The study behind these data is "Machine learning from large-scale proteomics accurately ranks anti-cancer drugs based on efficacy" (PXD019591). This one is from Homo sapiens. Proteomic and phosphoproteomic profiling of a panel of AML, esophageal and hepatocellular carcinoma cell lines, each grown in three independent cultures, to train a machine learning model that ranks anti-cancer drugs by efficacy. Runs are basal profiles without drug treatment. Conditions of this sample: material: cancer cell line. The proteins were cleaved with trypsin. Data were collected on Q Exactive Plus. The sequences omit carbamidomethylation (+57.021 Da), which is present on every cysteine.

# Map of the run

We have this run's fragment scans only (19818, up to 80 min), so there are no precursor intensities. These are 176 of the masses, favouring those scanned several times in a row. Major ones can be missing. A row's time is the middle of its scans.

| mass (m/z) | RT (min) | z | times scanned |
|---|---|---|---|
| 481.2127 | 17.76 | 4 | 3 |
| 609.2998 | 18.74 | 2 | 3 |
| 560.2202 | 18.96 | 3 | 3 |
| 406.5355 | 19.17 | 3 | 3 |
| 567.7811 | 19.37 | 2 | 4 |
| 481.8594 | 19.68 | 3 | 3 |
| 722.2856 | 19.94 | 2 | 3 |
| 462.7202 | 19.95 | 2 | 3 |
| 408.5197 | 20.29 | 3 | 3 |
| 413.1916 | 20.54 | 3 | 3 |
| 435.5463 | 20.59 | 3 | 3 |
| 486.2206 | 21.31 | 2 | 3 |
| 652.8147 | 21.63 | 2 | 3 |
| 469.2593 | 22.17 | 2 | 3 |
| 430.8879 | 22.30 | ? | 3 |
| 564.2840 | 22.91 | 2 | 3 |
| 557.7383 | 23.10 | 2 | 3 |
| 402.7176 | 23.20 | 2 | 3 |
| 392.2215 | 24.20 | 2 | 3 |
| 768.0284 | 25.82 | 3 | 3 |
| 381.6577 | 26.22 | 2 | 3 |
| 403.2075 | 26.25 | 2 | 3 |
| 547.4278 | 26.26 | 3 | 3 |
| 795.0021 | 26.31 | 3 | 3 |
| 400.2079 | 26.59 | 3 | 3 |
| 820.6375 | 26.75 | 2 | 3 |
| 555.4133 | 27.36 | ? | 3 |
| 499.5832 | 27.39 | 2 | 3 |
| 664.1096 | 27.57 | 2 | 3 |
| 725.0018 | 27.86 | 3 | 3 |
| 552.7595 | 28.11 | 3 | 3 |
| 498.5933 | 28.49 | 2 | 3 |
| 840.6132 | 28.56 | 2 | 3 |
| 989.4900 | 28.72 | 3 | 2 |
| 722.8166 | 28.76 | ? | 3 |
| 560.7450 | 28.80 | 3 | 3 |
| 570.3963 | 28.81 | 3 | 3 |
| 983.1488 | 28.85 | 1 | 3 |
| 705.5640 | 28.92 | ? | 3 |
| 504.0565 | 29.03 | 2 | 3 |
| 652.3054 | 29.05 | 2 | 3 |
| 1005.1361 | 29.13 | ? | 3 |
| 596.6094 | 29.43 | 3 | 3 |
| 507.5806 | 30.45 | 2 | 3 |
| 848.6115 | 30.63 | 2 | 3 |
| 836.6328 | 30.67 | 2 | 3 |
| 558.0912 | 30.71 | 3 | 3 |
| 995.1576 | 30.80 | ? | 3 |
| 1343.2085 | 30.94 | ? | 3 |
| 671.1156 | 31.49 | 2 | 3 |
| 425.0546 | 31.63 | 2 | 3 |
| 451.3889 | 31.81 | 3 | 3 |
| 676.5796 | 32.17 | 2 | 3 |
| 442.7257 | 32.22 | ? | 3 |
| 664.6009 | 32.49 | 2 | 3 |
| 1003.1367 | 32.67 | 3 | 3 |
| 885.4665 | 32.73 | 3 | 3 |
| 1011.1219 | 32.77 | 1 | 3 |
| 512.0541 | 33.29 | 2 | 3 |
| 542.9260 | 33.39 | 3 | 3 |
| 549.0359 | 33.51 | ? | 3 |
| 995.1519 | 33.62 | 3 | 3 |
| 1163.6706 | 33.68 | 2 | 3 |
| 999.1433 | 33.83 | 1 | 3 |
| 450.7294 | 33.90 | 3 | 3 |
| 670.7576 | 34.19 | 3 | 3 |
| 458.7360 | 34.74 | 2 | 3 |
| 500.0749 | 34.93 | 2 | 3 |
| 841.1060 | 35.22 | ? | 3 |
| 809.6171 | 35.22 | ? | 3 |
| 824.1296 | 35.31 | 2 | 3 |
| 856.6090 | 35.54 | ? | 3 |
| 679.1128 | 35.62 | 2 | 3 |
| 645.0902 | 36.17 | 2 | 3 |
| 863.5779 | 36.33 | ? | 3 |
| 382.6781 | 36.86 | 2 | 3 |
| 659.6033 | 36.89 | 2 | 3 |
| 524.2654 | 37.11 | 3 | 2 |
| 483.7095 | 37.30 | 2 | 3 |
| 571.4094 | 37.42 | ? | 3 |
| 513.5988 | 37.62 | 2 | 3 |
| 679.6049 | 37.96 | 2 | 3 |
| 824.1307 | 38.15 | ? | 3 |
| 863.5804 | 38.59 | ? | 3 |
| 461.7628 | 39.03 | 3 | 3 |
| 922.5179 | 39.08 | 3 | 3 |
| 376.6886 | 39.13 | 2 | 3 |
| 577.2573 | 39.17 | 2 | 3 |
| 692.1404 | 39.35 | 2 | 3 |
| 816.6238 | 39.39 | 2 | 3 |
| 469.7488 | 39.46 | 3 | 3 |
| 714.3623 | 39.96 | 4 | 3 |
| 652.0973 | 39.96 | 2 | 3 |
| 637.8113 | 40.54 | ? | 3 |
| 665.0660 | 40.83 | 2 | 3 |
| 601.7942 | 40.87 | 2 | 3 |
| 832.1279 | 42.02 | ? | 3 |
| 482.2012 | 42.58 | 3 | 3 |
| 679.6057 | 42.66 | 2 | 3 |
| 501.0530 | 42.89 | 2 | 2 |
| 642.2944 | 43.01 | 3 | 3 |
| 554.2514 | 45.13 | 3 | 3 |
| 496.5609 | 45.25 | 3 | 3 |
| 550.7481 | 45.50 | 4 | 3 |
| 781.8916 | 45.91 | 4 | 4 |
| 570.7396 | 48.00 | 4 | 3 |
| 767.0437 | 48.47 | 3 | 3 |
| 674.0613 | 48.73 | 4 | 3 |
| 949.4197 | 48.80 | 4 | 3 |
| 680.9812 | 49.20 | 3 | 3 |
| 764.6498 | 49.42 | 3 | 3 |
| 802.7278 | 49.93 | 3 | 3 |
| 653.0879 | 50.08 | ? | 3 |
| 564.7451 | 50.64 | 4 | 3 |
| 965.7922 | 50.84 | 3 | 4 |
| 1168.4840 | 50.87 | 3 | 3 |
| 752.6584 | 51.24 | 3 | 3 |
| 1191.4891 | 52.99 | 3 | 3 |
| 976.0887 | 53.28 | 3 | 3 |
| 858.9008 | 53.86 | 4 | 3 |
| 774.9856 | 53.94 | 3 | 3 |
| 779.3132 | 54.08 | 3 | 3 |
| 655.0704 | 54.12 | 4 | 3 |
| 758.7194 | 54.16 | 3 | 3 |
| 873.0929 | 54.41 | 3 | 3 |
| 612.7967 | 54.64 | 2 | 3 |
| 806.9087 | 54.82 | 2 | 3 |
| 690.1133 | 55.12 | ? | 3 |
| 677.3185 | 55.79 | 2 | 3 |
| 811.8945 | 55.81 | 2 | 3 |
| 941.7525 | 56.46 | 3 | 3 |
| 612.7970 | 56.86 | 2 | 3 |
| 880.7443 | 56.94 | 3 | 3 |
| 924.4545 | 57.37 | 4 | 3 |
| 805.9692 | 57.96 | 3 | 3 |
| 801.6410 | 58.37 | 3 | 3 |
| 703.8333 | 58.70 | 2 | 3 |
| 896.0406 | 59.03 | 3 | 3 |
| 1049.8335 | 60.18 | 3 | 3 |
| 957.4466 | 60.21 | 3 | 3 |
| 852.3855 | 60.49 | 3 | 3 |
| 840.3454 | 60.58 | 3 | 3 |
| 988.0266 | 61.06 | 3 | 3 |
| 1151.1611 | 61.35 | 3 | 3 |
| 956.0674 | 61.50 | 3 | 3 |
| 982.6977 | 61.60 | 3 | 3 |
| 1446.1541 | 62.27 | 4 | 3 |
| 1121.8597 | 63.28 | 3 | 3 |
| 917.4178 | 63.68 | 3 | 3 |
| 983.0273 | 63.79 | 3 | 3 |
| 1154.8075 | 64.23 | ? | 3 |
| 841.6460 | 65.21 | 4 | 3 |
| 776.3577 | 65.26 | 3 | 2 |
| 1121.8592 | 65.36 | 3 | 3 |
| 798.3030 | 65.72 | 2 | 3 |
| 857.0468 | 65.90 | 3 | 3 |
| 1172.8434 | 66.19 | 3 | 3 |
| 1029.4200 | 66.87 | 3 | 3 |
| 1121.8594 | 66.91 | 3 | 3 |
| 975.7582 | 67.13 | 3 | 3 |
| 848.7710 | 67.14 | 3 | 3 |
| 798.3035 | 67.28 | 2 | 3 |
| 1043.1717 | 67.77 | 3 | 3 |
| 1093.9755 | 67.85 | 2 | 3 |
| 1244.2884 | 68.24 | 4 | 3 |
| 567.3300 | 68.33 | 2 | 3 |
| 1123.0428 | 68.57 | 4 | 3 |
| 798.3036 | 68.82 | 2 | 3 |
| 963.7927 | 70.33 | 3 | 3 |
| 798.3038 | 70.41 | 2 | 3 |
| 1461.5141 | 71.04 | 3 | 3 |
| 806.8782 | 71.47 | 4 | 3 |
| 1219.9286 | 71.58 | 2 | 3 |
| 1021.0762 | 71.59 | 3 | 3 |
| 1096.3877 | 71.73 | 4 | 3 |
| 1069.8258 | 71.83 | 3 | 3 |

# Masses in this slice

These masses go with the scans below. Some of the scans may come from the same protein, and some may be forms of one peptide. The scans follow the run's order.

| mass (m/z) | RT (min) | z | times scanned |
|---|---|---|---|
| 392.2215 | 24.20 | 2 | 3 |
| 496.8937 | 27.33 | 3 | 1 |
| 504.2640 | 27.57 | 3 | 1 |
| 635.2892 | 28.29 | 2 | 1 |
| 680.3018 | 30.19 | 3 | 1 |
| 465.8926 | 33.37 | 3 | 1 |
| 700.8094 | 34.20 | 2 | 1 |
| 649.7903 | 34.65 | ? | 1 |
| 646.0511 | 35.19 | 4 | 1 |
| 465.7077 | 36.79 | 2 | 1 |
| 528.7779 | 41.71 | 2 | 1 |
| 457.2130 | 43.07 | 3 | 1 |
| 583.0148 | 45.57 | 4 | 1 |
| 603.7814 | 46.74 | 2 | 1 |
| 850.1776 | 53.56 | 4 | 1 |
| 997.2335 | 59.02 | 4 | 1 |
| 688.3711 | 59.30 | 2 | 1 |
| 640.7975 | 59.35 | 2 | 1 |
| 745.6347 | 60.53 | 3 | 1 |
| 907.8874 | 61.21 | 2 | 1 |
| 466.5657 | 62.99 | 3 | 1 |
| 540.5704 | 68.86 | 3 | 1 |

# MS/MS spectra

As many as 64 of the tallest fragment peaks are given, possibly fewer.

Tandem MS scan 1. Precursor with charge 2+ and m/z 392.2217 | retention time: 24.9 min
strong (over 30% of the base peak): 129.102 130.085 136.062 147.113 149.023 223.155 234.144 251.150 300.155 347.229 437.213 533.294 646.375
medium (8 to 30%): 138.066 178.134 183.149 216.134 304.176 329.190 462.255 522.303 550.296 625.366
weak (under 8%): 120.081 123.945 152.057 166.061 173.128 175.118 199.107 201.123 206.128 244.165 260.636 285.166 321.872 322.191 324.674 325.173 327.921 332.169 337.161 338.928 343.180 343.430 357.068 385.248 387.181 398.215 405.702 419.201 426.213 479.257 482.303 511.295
Peak identities:
y1-H2O: 129.102
b2: 251.150
a2: 223.155
b4: 437.213
y2: 234.144
y1: 147.113
y1-NH3: 130.085
y5: 533.294
y6: 646.375
int. LAD: 300.155
y3: 347.229
y2-H2O: 216.134
b3-H2O: 304.176
a5: 522.303
b5: 550.296
y4: 462.255
int. LS: 201.123
b3: 322.191
int. LS-CO: 173.128
b4-H2O: 419.201
ID: HLADLSK
Match probability: 99%
Protein: Enolase 1 (ENO1, P00924, Saccharomyces cerevisiae), a common contaminant

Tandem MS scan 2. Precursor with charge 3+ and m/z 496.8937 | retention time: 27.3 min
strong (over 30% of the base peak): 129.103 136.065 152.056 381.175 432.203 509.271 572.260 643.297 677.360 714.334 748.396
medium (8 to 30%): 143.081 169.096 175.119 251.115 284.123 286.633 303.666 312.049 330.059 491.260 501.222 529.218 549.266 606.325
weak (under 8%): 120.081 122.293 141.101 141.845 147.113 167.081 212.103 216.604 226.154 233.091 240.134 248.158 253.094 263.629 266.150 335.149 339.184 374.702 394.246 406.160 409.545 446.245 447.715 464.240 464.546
Peak identities:
y5-H3PO4: 572.260
b5: 509.271
y3: 432.203
b7: 677.360
y6-H3PO4: 643.297
y7-H3PO4: 714.334
b8: 748.396
int. PPAD: 381.175
y4-H3PO4: 501.222
y5-H3PO4²⁺: 286.633
y4-H3PO4²⁺: 251.115
y1: 175.119
b6²⁺: 303.666
b5-H2O: 491.260
b6: 606.325
int. PPADPA: 549.266
int. PAD: 284.123
int. PA: 169.096
int. AA: 143.081
b7²⁺: 339.184
y3²⁺: 216.604
int. PAA: 240.134
b4: 394.246
b8²⁺: 374.702
y2: 335.149
int. PPA: 266.150
int. PA-CO: 141.101
b2: 226.154
ID: KPPADPAAAAS(ph)PCR
Match probability: 99%
Protein: Egl nine homolog 1 (EGLN1, Q9GZT9)

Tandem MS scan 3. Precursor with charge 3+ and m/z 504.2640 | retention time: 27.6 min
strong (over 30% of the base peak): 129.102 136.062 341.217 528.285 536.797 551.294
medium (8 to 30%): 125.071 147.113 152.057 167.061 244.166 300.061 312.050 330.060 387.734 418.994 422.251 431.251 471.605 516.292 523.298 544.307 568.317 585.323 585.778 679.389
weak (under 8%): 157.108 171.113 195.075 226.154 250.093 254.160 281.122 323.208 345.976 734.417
Peak identities:
b10-H3PO4²⁺: 536.797
y3: 341.217
y1-H2O: 129.102
b5: 551.294
precursor-H3PO4³⁺: 471.605
y2: 244.166
b8-H3PO4²⁺: 431.251
b7-H2O²⁺: 387.734
b11-H3PO4²⁺: 585.323
b6: 679.389
a5: 523.298
b4: 422.251
y1: 147.113
b2: 254.160
y2-H2O: 226.154
y7-H3PO4: 734.417
y3-H2O: 323.208
y3²⁺: 171.113
ID: RPPAEKLS(ph)PNPPK
Match probability: 99%
Protein: SWI/SNF-related matrix-associated actin-dependent regulator of chromatin subfamily A member 2 (SMARCA2, P51531)

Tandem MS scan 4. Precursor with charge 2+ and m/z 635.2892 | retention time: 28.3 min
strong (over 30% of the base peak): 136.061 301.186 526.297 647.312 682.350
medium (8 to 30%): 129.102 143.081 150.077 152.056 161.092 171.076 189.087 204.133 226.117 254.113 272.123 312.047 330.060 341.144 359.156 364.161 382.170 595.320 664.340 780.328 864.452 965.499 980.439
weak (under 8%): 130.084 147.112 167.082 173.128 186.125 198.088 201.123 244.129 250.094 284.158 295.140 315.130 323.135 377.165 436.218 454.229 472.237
Peak identities:
y3: 301.186
y5: 526.297
y7-H3PO4: 682.350
b2: 189.087
y7: 780.328
b2-H2O: 171.076
b3-H2O: 272.123
a2: 161.092
b4-H2O: 359.156
y9: 980.439
y2: 204.133
y1-H2O: 129.102
int. PQ: 226.117
y6-H3PO4: 595.320
y3-NH3: 284.158
y1: 147.112
b5-H2O: 472.237
int. SI-CO: 173.128
y1-NH3: 130.084
b4: 377.165
int. SI: 201.123
y2-H2O: 186.125
ID: STTSISS(ph)PQPGK
Match probability: 95%
Protein: Drebrin-like protein (DBNL, Q9UJU6)

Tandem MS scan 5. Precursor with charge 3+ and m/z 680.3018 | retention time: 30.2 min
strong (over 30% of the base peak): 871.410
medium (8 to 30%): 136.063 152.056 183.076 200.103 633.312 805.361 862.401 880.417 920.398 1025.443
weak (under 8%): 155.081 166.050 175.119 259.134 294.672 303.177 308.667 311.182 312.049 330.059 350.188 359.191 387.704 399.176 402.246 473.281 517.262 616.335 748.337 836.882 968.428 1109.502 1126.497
Peak identities:
b6: 616.335
b5: 517.262
y1: 175.119
b6²⁺: 308.667
b3: 359.191
b5²⁺: 259.134
ID: KTESAVS(ph)QM(ox)QS(ph)VIELGR
Match probability: 90%
Protein: Isoleucine--tRNA ligase, cytoplasmic (IARS1, P41252)

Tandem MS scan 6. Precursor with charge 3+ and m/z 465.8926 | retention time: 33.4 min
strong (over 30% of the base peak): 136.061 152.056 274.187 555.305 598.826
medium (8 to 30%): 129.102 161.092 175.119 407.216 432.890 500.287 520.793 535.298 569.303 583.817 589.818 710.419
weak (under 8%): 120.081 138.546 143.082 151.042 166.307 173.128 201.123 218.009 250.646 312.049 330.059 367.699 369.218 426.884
Peak identities:
y10-H3PO4²⁺: 555.305
y11-H3PO4²⁺: 598.826
y2: 274.187
y6: 710.419
y1: 175.119
y4: 500.287
y9²⁺: 520.793
a2: 161.092
y4²⁺: 250.646
ID: TSS(ph)SSRPLPEVR
Match probability: 90%
Protein: SH3 and PX domain-containing protein 2B (SH3PXD2B, A1X283)

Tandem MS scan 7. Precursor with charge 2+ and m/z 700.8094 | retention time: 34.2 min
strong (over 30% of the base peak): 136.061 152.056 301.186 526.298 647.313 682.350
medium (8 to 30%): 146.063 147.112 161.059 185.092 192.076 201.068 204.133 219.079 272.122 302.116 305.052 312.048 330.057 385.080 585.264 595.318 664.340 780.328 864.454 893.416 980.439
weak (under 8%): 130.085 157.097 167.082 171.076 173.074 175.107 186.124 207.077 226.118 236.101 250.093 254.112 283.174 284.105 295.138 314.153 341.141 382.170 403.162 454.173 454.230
Relative to scan 4, the neutral mass is about 131.04 Da heavier. Recurring here: that scan's y1, y2, y3, y5, y7 and y9.
Peak identities:
y3: 301.186
y5: 526.298
y7-H3PO4: 682.350
b3-H2O: 302.116
y9: 980.439
y7: 780.328
b2: 219.079
y8: 893.416
y2: 204.133
y1: 147.112
y6-H3PO4: 595.318
b2-H2O: 201.068
y3-H2O: 283.174
int. PQ: 226.118
b4-H2O: 403.162
y1-NH3: 130.085
y2-H2O: 186.124
ID: MSTTSISS(ph)PQPGK
Match probability: 95%
Not ruled out: MSTTSIS(ph)SPQPGK (5%)
Protein: Drebrin-like protein (DBNL, Q9UJU6)

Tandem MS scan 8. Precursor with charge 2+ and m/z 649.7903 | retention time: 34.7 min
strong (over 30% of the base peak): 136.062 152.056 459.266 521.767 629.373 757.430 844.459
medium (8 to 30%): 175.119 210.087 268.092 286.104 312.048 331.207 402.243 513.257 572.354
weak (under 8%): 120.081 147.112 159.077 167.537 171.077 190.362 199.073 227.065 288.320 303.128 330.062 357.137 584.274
Peak identities:
y7: 629.373
y5: 459.266
y11-H3PO4²⁺: 521.767
y9: 844.459
y8: 757.430
y3: 331.207
y1: 175.119
y4: 402.243
y6: 572.354
b2: 159.077
b4-H3PO4: 357.137
ID: ASS(ph)ESQGLGAGVR
Match probability: 95%
Protein: Isoform 2 of Melanophilin (MLPH, Q9BV36-2) (or a close relative)

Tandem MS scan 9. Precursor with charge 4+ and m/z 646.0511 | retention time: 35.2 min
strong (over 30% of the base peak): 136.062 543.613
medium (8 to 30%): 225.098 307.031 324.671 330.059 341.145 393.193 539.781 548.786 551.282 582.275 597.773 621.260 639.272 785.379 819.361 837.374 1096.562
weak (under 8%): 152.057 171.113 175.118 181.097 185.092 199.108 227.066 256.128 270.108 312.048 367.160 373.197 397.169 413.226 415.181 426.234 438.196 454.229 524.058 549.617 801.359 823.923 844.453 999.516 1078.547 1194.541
Peak identities:
int. PPGDAL: 551.282
y10²⁺: 597.773
b8-H2O: 819.361
b6: 639.272
b8: 837.374
y16³⁺: 582.275
y10-H3PO4²⁺: 548.786
b6-H2O: 621.260
y10-H3PO4: 1096.562
b2: 225.098
int. PGDA: 341.145
y10: 1194.541
y16-H3PO4²⁺: 823.923
int. PGD: 270.108
int. PPGD: 367.160
y1: 175.118
int. PGDAL: 454.229
int. PTSE: 415.181
y9-H3PO4: 999.516
int. PPGDA: 438.196
y3: 413.226
ID: HSPTSEPTPPGDALPPVSS(ph)PHTHR
Match probability: 70%
Not ruled out: HSPTSEPTPPGDALPPVS(ph)SPHTHR (15%)
Protein: Epidermal growth factor receptor kinase substrate 8-like protein 2 (EPS8L2, Q9H6S3)

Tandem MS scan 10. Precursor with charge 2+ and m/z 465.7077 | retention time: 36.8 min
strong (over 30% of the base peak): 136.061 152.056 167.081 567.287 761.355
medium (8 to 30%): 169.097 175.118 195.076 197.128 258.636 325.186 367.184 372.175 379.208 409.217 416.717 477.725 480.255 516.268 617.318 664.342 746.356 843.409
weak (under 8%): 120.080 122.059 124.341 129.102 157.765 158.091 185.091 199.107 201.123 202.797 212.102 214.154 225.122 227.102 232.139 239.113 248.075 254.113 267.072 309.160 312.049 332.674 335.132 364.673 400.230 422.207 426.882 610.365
Peak identities:
y5: 567.287
y6: 664.342
y4: 480.255
y1: 175.118
y3: 409.217
precursor-H3PO4²⁺: 416.717
y7-H3PO4²⁺: 367.184
b2-H3PO4: 169.097
y6²⁺: 332.674
b2: 267.072
y1-NH3: 158.091
imm F: 120.080
ID: VS(ph)PSASFR
Match probability: 99%
Protein: Transducin-like enhancer protein 4 (TLE4, Q04727)

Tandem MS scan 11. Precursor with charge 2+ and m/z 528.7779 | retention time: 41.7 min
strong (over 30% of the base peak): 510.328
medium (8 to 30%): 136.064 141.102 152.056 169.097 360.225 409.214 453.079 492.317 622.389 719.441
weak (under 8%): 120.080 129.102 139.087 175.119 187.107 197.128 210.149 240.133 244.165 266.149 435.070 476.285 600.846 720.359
Peak identities:
b2: 169.097
a2: 141.102
y7²⁺: 409.214
y7-H3PO4²⁺: 360.225
y7-H3PO4: 719.441
y6-H3PO4: 622.389
b3: 240.133
y2: 244.165
int. PAP: 266.149
y1-H2O: 129.102
ID: APAPPVLS(ph)PK
Match probability: 90%
Protein: EH domain-binding protein 1 (EHBP1, Q8NDI1)

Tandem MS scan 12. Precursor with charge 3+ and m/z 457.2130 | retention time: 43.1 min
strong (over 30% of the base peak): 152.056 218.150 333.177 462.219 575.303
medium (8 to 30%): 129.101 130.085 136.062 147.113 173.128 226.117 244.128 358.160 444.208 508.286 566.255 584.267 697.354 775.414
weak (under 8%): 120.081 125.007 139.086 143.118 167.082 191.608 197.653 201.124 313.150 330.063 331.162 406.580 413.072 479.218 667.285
Peak identities:
y5: 575.303
y2: 218.150
y4: 462.219
y3: 333.177
y1-H2O: 129.101
b2-H2O: 226.117
b6-H3PO4: 584.267
int. LED: 358.160
y1: 147.113
y4-H2O: 444.208
b2: 244.128
y7: 775.414
y1-NH3: 130.085
b7-H3PO4: 697.354
y2-NH3: 201.124
b3-H3PO4: 313.150
ID: DKS(ph)PSSLLEDAK
Match probability: 50%
Not ruled out: DKSPS(ph)SLLEDAK (35%); DKSPSS(ph)LLEDAK (10%)
Protein: Tyrosine-protein kinase ABL2 (ABL2, P42684)

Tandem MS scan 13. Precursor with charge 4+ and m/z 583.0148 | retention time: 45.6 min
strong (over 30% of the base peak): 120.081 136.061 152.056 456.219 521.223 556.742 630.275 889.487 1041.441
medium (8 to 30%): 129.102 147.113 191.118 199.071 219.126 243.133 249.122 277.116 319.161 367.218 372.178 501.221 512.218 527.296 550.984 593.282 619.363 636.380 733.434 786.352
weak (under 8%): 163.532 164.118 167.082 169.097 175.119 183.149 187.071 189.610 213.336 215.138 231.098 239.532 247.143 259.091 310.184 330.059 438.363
Peak identities:
imm F: 120.081
y11²⁺: 630.275
y10²⁺: 556.742
y9²⁺: 521.223
y4: 456.219
y9: 1041.441
b2: 243.133
y1-H2O: 129.102
y3: 319.161
b7: 786.352
y5: 593.282
y1: 147.113
y9-H2O²⁺: 512.218
b4: 501.221
b3: 372.178
int. GE: 187.071
int. EE: 259.091
a2: 215.138
int. VF: 247.143
int. EE-CO: 231.098
ID: IEEELGDNAVFAGEN(deam)FHHGDK
Match probability: 90%
Protein: Enolase 1 (ENO1, P00924, Saccharomyces cerevisiae), a common contaminant

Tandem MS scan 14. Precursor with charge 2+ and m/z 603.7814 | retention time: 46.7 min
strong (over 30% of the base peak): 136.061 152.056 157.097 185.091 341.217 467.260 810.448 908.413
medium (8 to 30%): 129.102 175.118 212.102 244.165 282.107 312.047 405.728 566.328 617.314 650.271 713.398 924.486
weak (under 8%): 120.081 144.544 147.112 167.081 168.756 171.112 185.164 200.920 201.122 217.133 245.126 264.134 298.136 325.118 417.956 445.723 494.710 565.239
Peak identities:
y8-H3PO4: 810.448
y3: 341.217
y5-H3PO4: 467.260
b2: 185.091
a2: 157.097
y9-H3PO4: 924.486
y8-H3PO4²⁺: 405.728
y7-H3PO4: 713.398
int. PN: 212.102
y6-H3PO4: 566.328
y2: 244.165
b3-NH3: 282.107
y1-H2O: 129.102
int. PF: 245.126
imm F: 120.081
y5: 565.239
b2-H2O: 167.081
int. PF-CO: 217.133
y1: 147.112
ID: SPNPFVGS(ph)PPK
Match probability: 99%
Protein: Disabled homolog 2 (DAB2, P98082)

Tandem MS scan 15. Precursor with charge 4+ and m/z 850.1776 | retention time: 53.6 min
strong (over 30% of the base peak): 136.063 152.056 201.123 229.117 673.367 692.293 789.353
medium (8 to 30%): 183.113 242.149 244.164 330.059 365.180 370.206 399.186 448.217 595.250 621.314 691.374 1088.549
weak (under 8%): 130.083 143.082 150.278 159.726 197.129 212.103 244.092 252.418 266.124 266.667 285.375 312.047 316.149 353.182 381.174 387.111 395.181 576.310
Peak identities:
y7: 789.353
b2: 229.117
y6: 692.293
a2: 201.123
y2: 244.164
y7-H3PO4: 691.374
y5: 595.250
b4-H2O: 399.186
int. QL: 242.149
int. QLQ: 370.206
y7²⁺: 395.181
b3: 316.149
int. QH: 266.124
int. NP: 212.103
ID: LDSTQLQQLHNQVLLEQHQLQNPPPSS(ph)PK
Match probability: 50%
Not ruled out: LDSTQLQQLHNQVLLEQHQLQNPPPS(ph)SPK (10%)
Protein: Myopalladin (MYPN, Q86TC9), if the peptide is right

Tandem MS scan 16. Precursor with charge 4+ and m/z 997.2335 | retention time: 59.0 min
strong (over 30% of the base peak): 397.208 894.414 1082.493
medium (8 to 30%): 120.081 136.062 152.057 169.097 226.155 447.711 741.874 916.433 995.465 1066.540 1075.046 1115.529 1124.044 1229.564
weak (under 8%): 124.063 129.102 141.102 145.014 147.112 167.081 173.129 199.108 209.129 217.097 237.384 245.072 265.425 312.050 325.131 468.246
Peak identities:
y9: 894.414
int. PAID: 397.208
y11: 1082.493
b23-H2O²⁺: 1115.529
y12: 1229.564
y10: 995.465
imm F: 120.081
int. AP: 169.097
b2: 226.155
y9²⁺: 447.711
b19²⁺: 916.433
int. AP-CO: 141.102
b2-NH3: 209.129
int. TP: 199.108
y1: 147.112
y1-H2O: 129.102
ID: KPHTSLTTAAS(ph)PVSTSAGGIMTAPAIDIFSTPSSSNSTSK
Match probability: 25%
Not ruled out: KPHTSLTTAASPVSTS(ph)AGGIMTAPAIDIFSTPSSSNSTSK (5%); KPHTSLTTAASPVS(ph)TSAGGIMTAPAIDIFSTPSSSNSTSK (5%)
Protein: Phosphatidylinositol-binding clathrin assembly protein (PICALM, Q13492), if the peptide is right

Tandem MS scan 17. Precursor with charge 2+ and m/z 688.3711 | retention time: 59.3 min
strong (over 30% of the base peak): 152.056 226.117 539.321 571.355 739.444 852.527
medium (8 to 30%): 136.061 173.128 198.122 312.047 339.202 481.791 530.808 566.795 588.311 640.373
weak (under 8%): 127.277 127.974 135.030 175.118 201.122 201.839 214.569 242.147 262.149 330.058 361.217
Peak identities:
int. PQ: 226.117
y8-H3PO4: 852.527
y7-H3PO4: 739.444
y5: 571.355
b5: 539.321
int. LPQ: 339.202
y6-H3PO4: 640.373
a2: 173.128
y10²⁺: 588.311
int. PQ-CO: 198.122
y2: 262.149
y3: 361.217
y1: 175.118
b2: 201.122
int. QL: 242.147
ID: SLPQLVS(ph)PIVSR
Match probability: 99%
Protein: Multiple PDZ domain protein (MPDZ, O75970)

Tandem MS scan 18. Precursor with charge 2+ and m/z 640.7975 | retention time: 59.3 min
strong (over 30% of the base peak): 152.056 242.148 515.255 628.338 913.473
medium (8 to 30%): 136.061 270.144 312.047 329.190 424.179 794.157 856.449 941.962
Peak identities:
y5: 515.255
y9: 913.473
y6: 628.338
y8: 856.449
b3-H3PO4: 270.144
y3: 329.190
ID: SS(ph)LGDLLGEGPR
Match probability: 50%
Not ruled out: S(ph)SLGDLLGEGPR (40%)
Protein: Pleckstrin homology domain-containing family O member 2 (PLEKHO2, Q8TD55)

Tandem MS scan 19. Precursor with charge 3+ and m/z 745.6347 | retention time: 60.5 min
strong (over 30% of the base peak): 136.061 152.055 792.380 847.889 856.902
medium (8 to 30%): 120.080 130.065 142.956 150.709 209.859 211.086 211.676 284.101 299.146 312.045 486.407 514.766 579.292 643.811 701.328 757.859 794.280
Peak identities:
y15-H3PO4²⁺: 856.902
y14-H3PO4²⁺: 792.380
y12²⁺: 701.328
y13²⁺: 757.859
y11²⁺: 643.811
y9²⁺: 514.766
y10²⁺: 579.292
ID: AS(ph)WES(ph)LDEEWRAPQAGSR
Match probability: 90%
Protein: Cdc42 effector protein 1 (CDC42EP1, Q00587)

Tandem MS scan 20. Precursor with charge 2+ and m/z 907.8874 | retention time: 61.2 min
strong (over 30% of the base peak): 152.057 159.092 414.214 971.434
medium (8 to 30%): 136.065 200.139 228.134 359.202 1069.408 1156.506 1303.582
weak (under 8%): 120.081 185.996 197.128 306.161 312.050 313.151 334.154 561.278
Peak identities:
y10-H3PO4: 971.434
imm W: 159.092
b3: 414.214
y10: 1069.408
y3: 359.202
y12-H3PO4: 1156.506
a2: 200.139
y13-H3PO4: 1303.582
b2: 228.134
imm F: 120.081
int. WF-CO: 306.161
int. WF: 334.154
b4: 561.278
ID: NLWFANPGGSNS(ph)MPSR
Match probability: 50%
Not ruled out: NLWFANPGGS(ph)NSMPSR (40%)
Protein: Protein Smaug homolog 1 (SAMD4A, Q9UPU9)

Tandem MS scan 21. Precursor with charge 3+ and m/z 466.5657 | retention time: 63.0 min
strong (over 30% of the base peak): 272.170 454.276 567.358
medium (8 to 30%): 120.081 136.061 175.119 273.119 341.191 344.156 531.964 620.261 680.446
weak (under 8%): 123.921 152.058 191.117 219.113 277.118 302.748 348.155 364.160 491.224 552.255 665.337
Peak identities:
y4-H3PO4: 454.276
y2: 272.170
y5-H3PO4: 567.358
imm F: 120.081
y6-H3PO4: 680.446
y3-H3PO4: 341.191
b4: 344.156
b3: 273.119
y1: 175.119
b6: 620.261
y5: 665.337
y4: 552.255
int. FE: 277.118
b5: 491.224
int. AFE: 348.155
int. AF-CO: 191.117
int. AF: 219.113
ID: SGQAFELILS(ph)PR
Match probability: 99%
Protein: Stathmin (STMN1, P16949)

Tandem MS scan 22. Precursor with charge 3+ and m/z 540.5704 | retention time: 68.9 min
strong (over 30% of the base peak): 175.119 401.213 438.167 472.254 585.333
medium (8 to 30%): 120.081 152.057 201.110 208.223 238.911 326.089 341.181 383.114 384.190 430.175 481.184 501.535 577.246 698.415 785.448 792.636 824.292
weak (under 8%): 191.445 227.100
Peak identities:
y5: 585.333
y3: 401.213
y4: 472.254
y1: 175.119
imm F: 120.081
b5-H3PO4: 430.175
y7: 785.448
b6-H3PO4: 577.246
y6: 698.415
y3-NH3: 384.190
y3²⁺: 201.110
int. PE: 227.100
ID: S(ph)MSAAFCSLLAPER
Match probability: 65%
Not ruled out: SMS(ph)AAFCSLLAPER (35%)
Protein: Ras and Rab interactor 1 (RIN1, Q13671)

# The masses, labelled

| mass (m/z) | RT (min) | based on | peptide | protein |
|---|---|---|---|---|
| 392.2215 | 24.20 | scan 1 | HLADLSK | ENO1 of Saccharomyces cerevisiae, a contaminant |
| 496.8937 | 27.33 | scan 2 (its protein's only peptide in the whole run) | KPPADPAAAAS(ph)PCR | EGLN1 (rests on one peptide) |
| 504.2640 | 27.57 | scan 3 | RPPAEKLS(ph)PNPPK | SMARCA2 |
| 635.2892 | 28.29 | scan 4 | STTSISS(ph)PQPGK | DBNL |
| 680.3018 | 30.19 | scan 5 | KTESAVS(ph)QM(ox)QS(ph)VIELGR | IARS1 |
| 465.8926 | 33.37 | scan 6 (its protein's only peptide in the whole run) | TSS(ph)SSRPLPEVR | SH3PXD2B (rests on one peptide) |
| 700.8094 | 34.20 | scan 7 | MSTTSISS(ph)PQPGK (site uncertain) | DBNL |
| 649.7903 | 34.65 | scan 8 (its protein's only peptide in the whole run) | ASS(ph)ESQGLGAGVR | MLPH (or a close relative) (rests on one peptide) |
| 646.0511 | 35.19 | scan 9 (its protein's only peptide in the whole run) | HSPTSEPTPPGDALPPVSS(ph)PHTHR (site uncertain) | EPS8L2 (rests on one peptide) |
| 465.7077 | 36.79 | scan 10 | VS(ph)PSASFR | TLE4 |
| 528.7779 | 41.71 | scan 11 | APAPPVLS(ph)PK | EHBP1 |
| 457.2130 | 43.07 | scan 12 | DKS(ph)PSSLLEDAK (site uncertain) | ABL2 |
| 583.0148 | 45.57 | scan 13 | IEEELGDNAVFAGEN(deam)FHHGDK | ENO1 of Saccharomyces cerevisiae, a contaminant |
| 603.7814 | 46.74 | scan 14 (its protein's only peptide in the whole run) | SPNPFVGS(ph)PPK | DAB2 (rests on one peptide) |
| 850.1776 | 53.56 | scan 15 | LDSTQLQQLHNQVLLEQHQLQNPPPSS(ph)PK (uncertain) | MYPN, if the peptide is right |
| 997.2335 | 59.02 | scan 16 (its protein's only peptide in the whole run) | KPHTSLTTAAS(ph)PVSTSAGGIMTAPAIDIFSTPSSSNSTSK (only a guess) | PICALM, if the peptide is right (rests on one peptide) |
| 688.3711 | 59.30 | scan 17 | SLPQLVS(ph)PIVSR | MPDZ |
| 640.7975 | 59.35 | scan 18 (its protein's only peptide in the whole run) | SS(ph)LGDLLGEGPR (site uncertain) | PLEKHO2 (rests on one peptide) |
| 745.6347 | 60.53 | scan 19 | AS(ph)WES(ph)LDEEWRAPQAGSR | CDC42EP1 |
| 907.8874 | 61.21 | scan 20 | NLWFANPGGSNS(ph)MPSR (site uncertain) | SAMD4A |
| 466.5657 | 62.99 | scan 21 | SGQAFELILS(ph)PR | STMN1 |
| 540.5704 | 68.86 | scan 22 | S(ph)MSAAFCSLLAPER (site uncertain) | RIN1 |

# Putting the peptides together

- Scans 1 and 13: 2 peptides of Enolase 1 (ENO1, P00924, Saccharomyces cerevisiae), a common contaminant. These scans cover residues 133-139 and 416-436 of its 437 residues.
- Scans 4 and 7: 2 peptides of Drebrin-like protein (DBNL, Q9UJU6). These scans cover residues 268-280 of its 430 residues.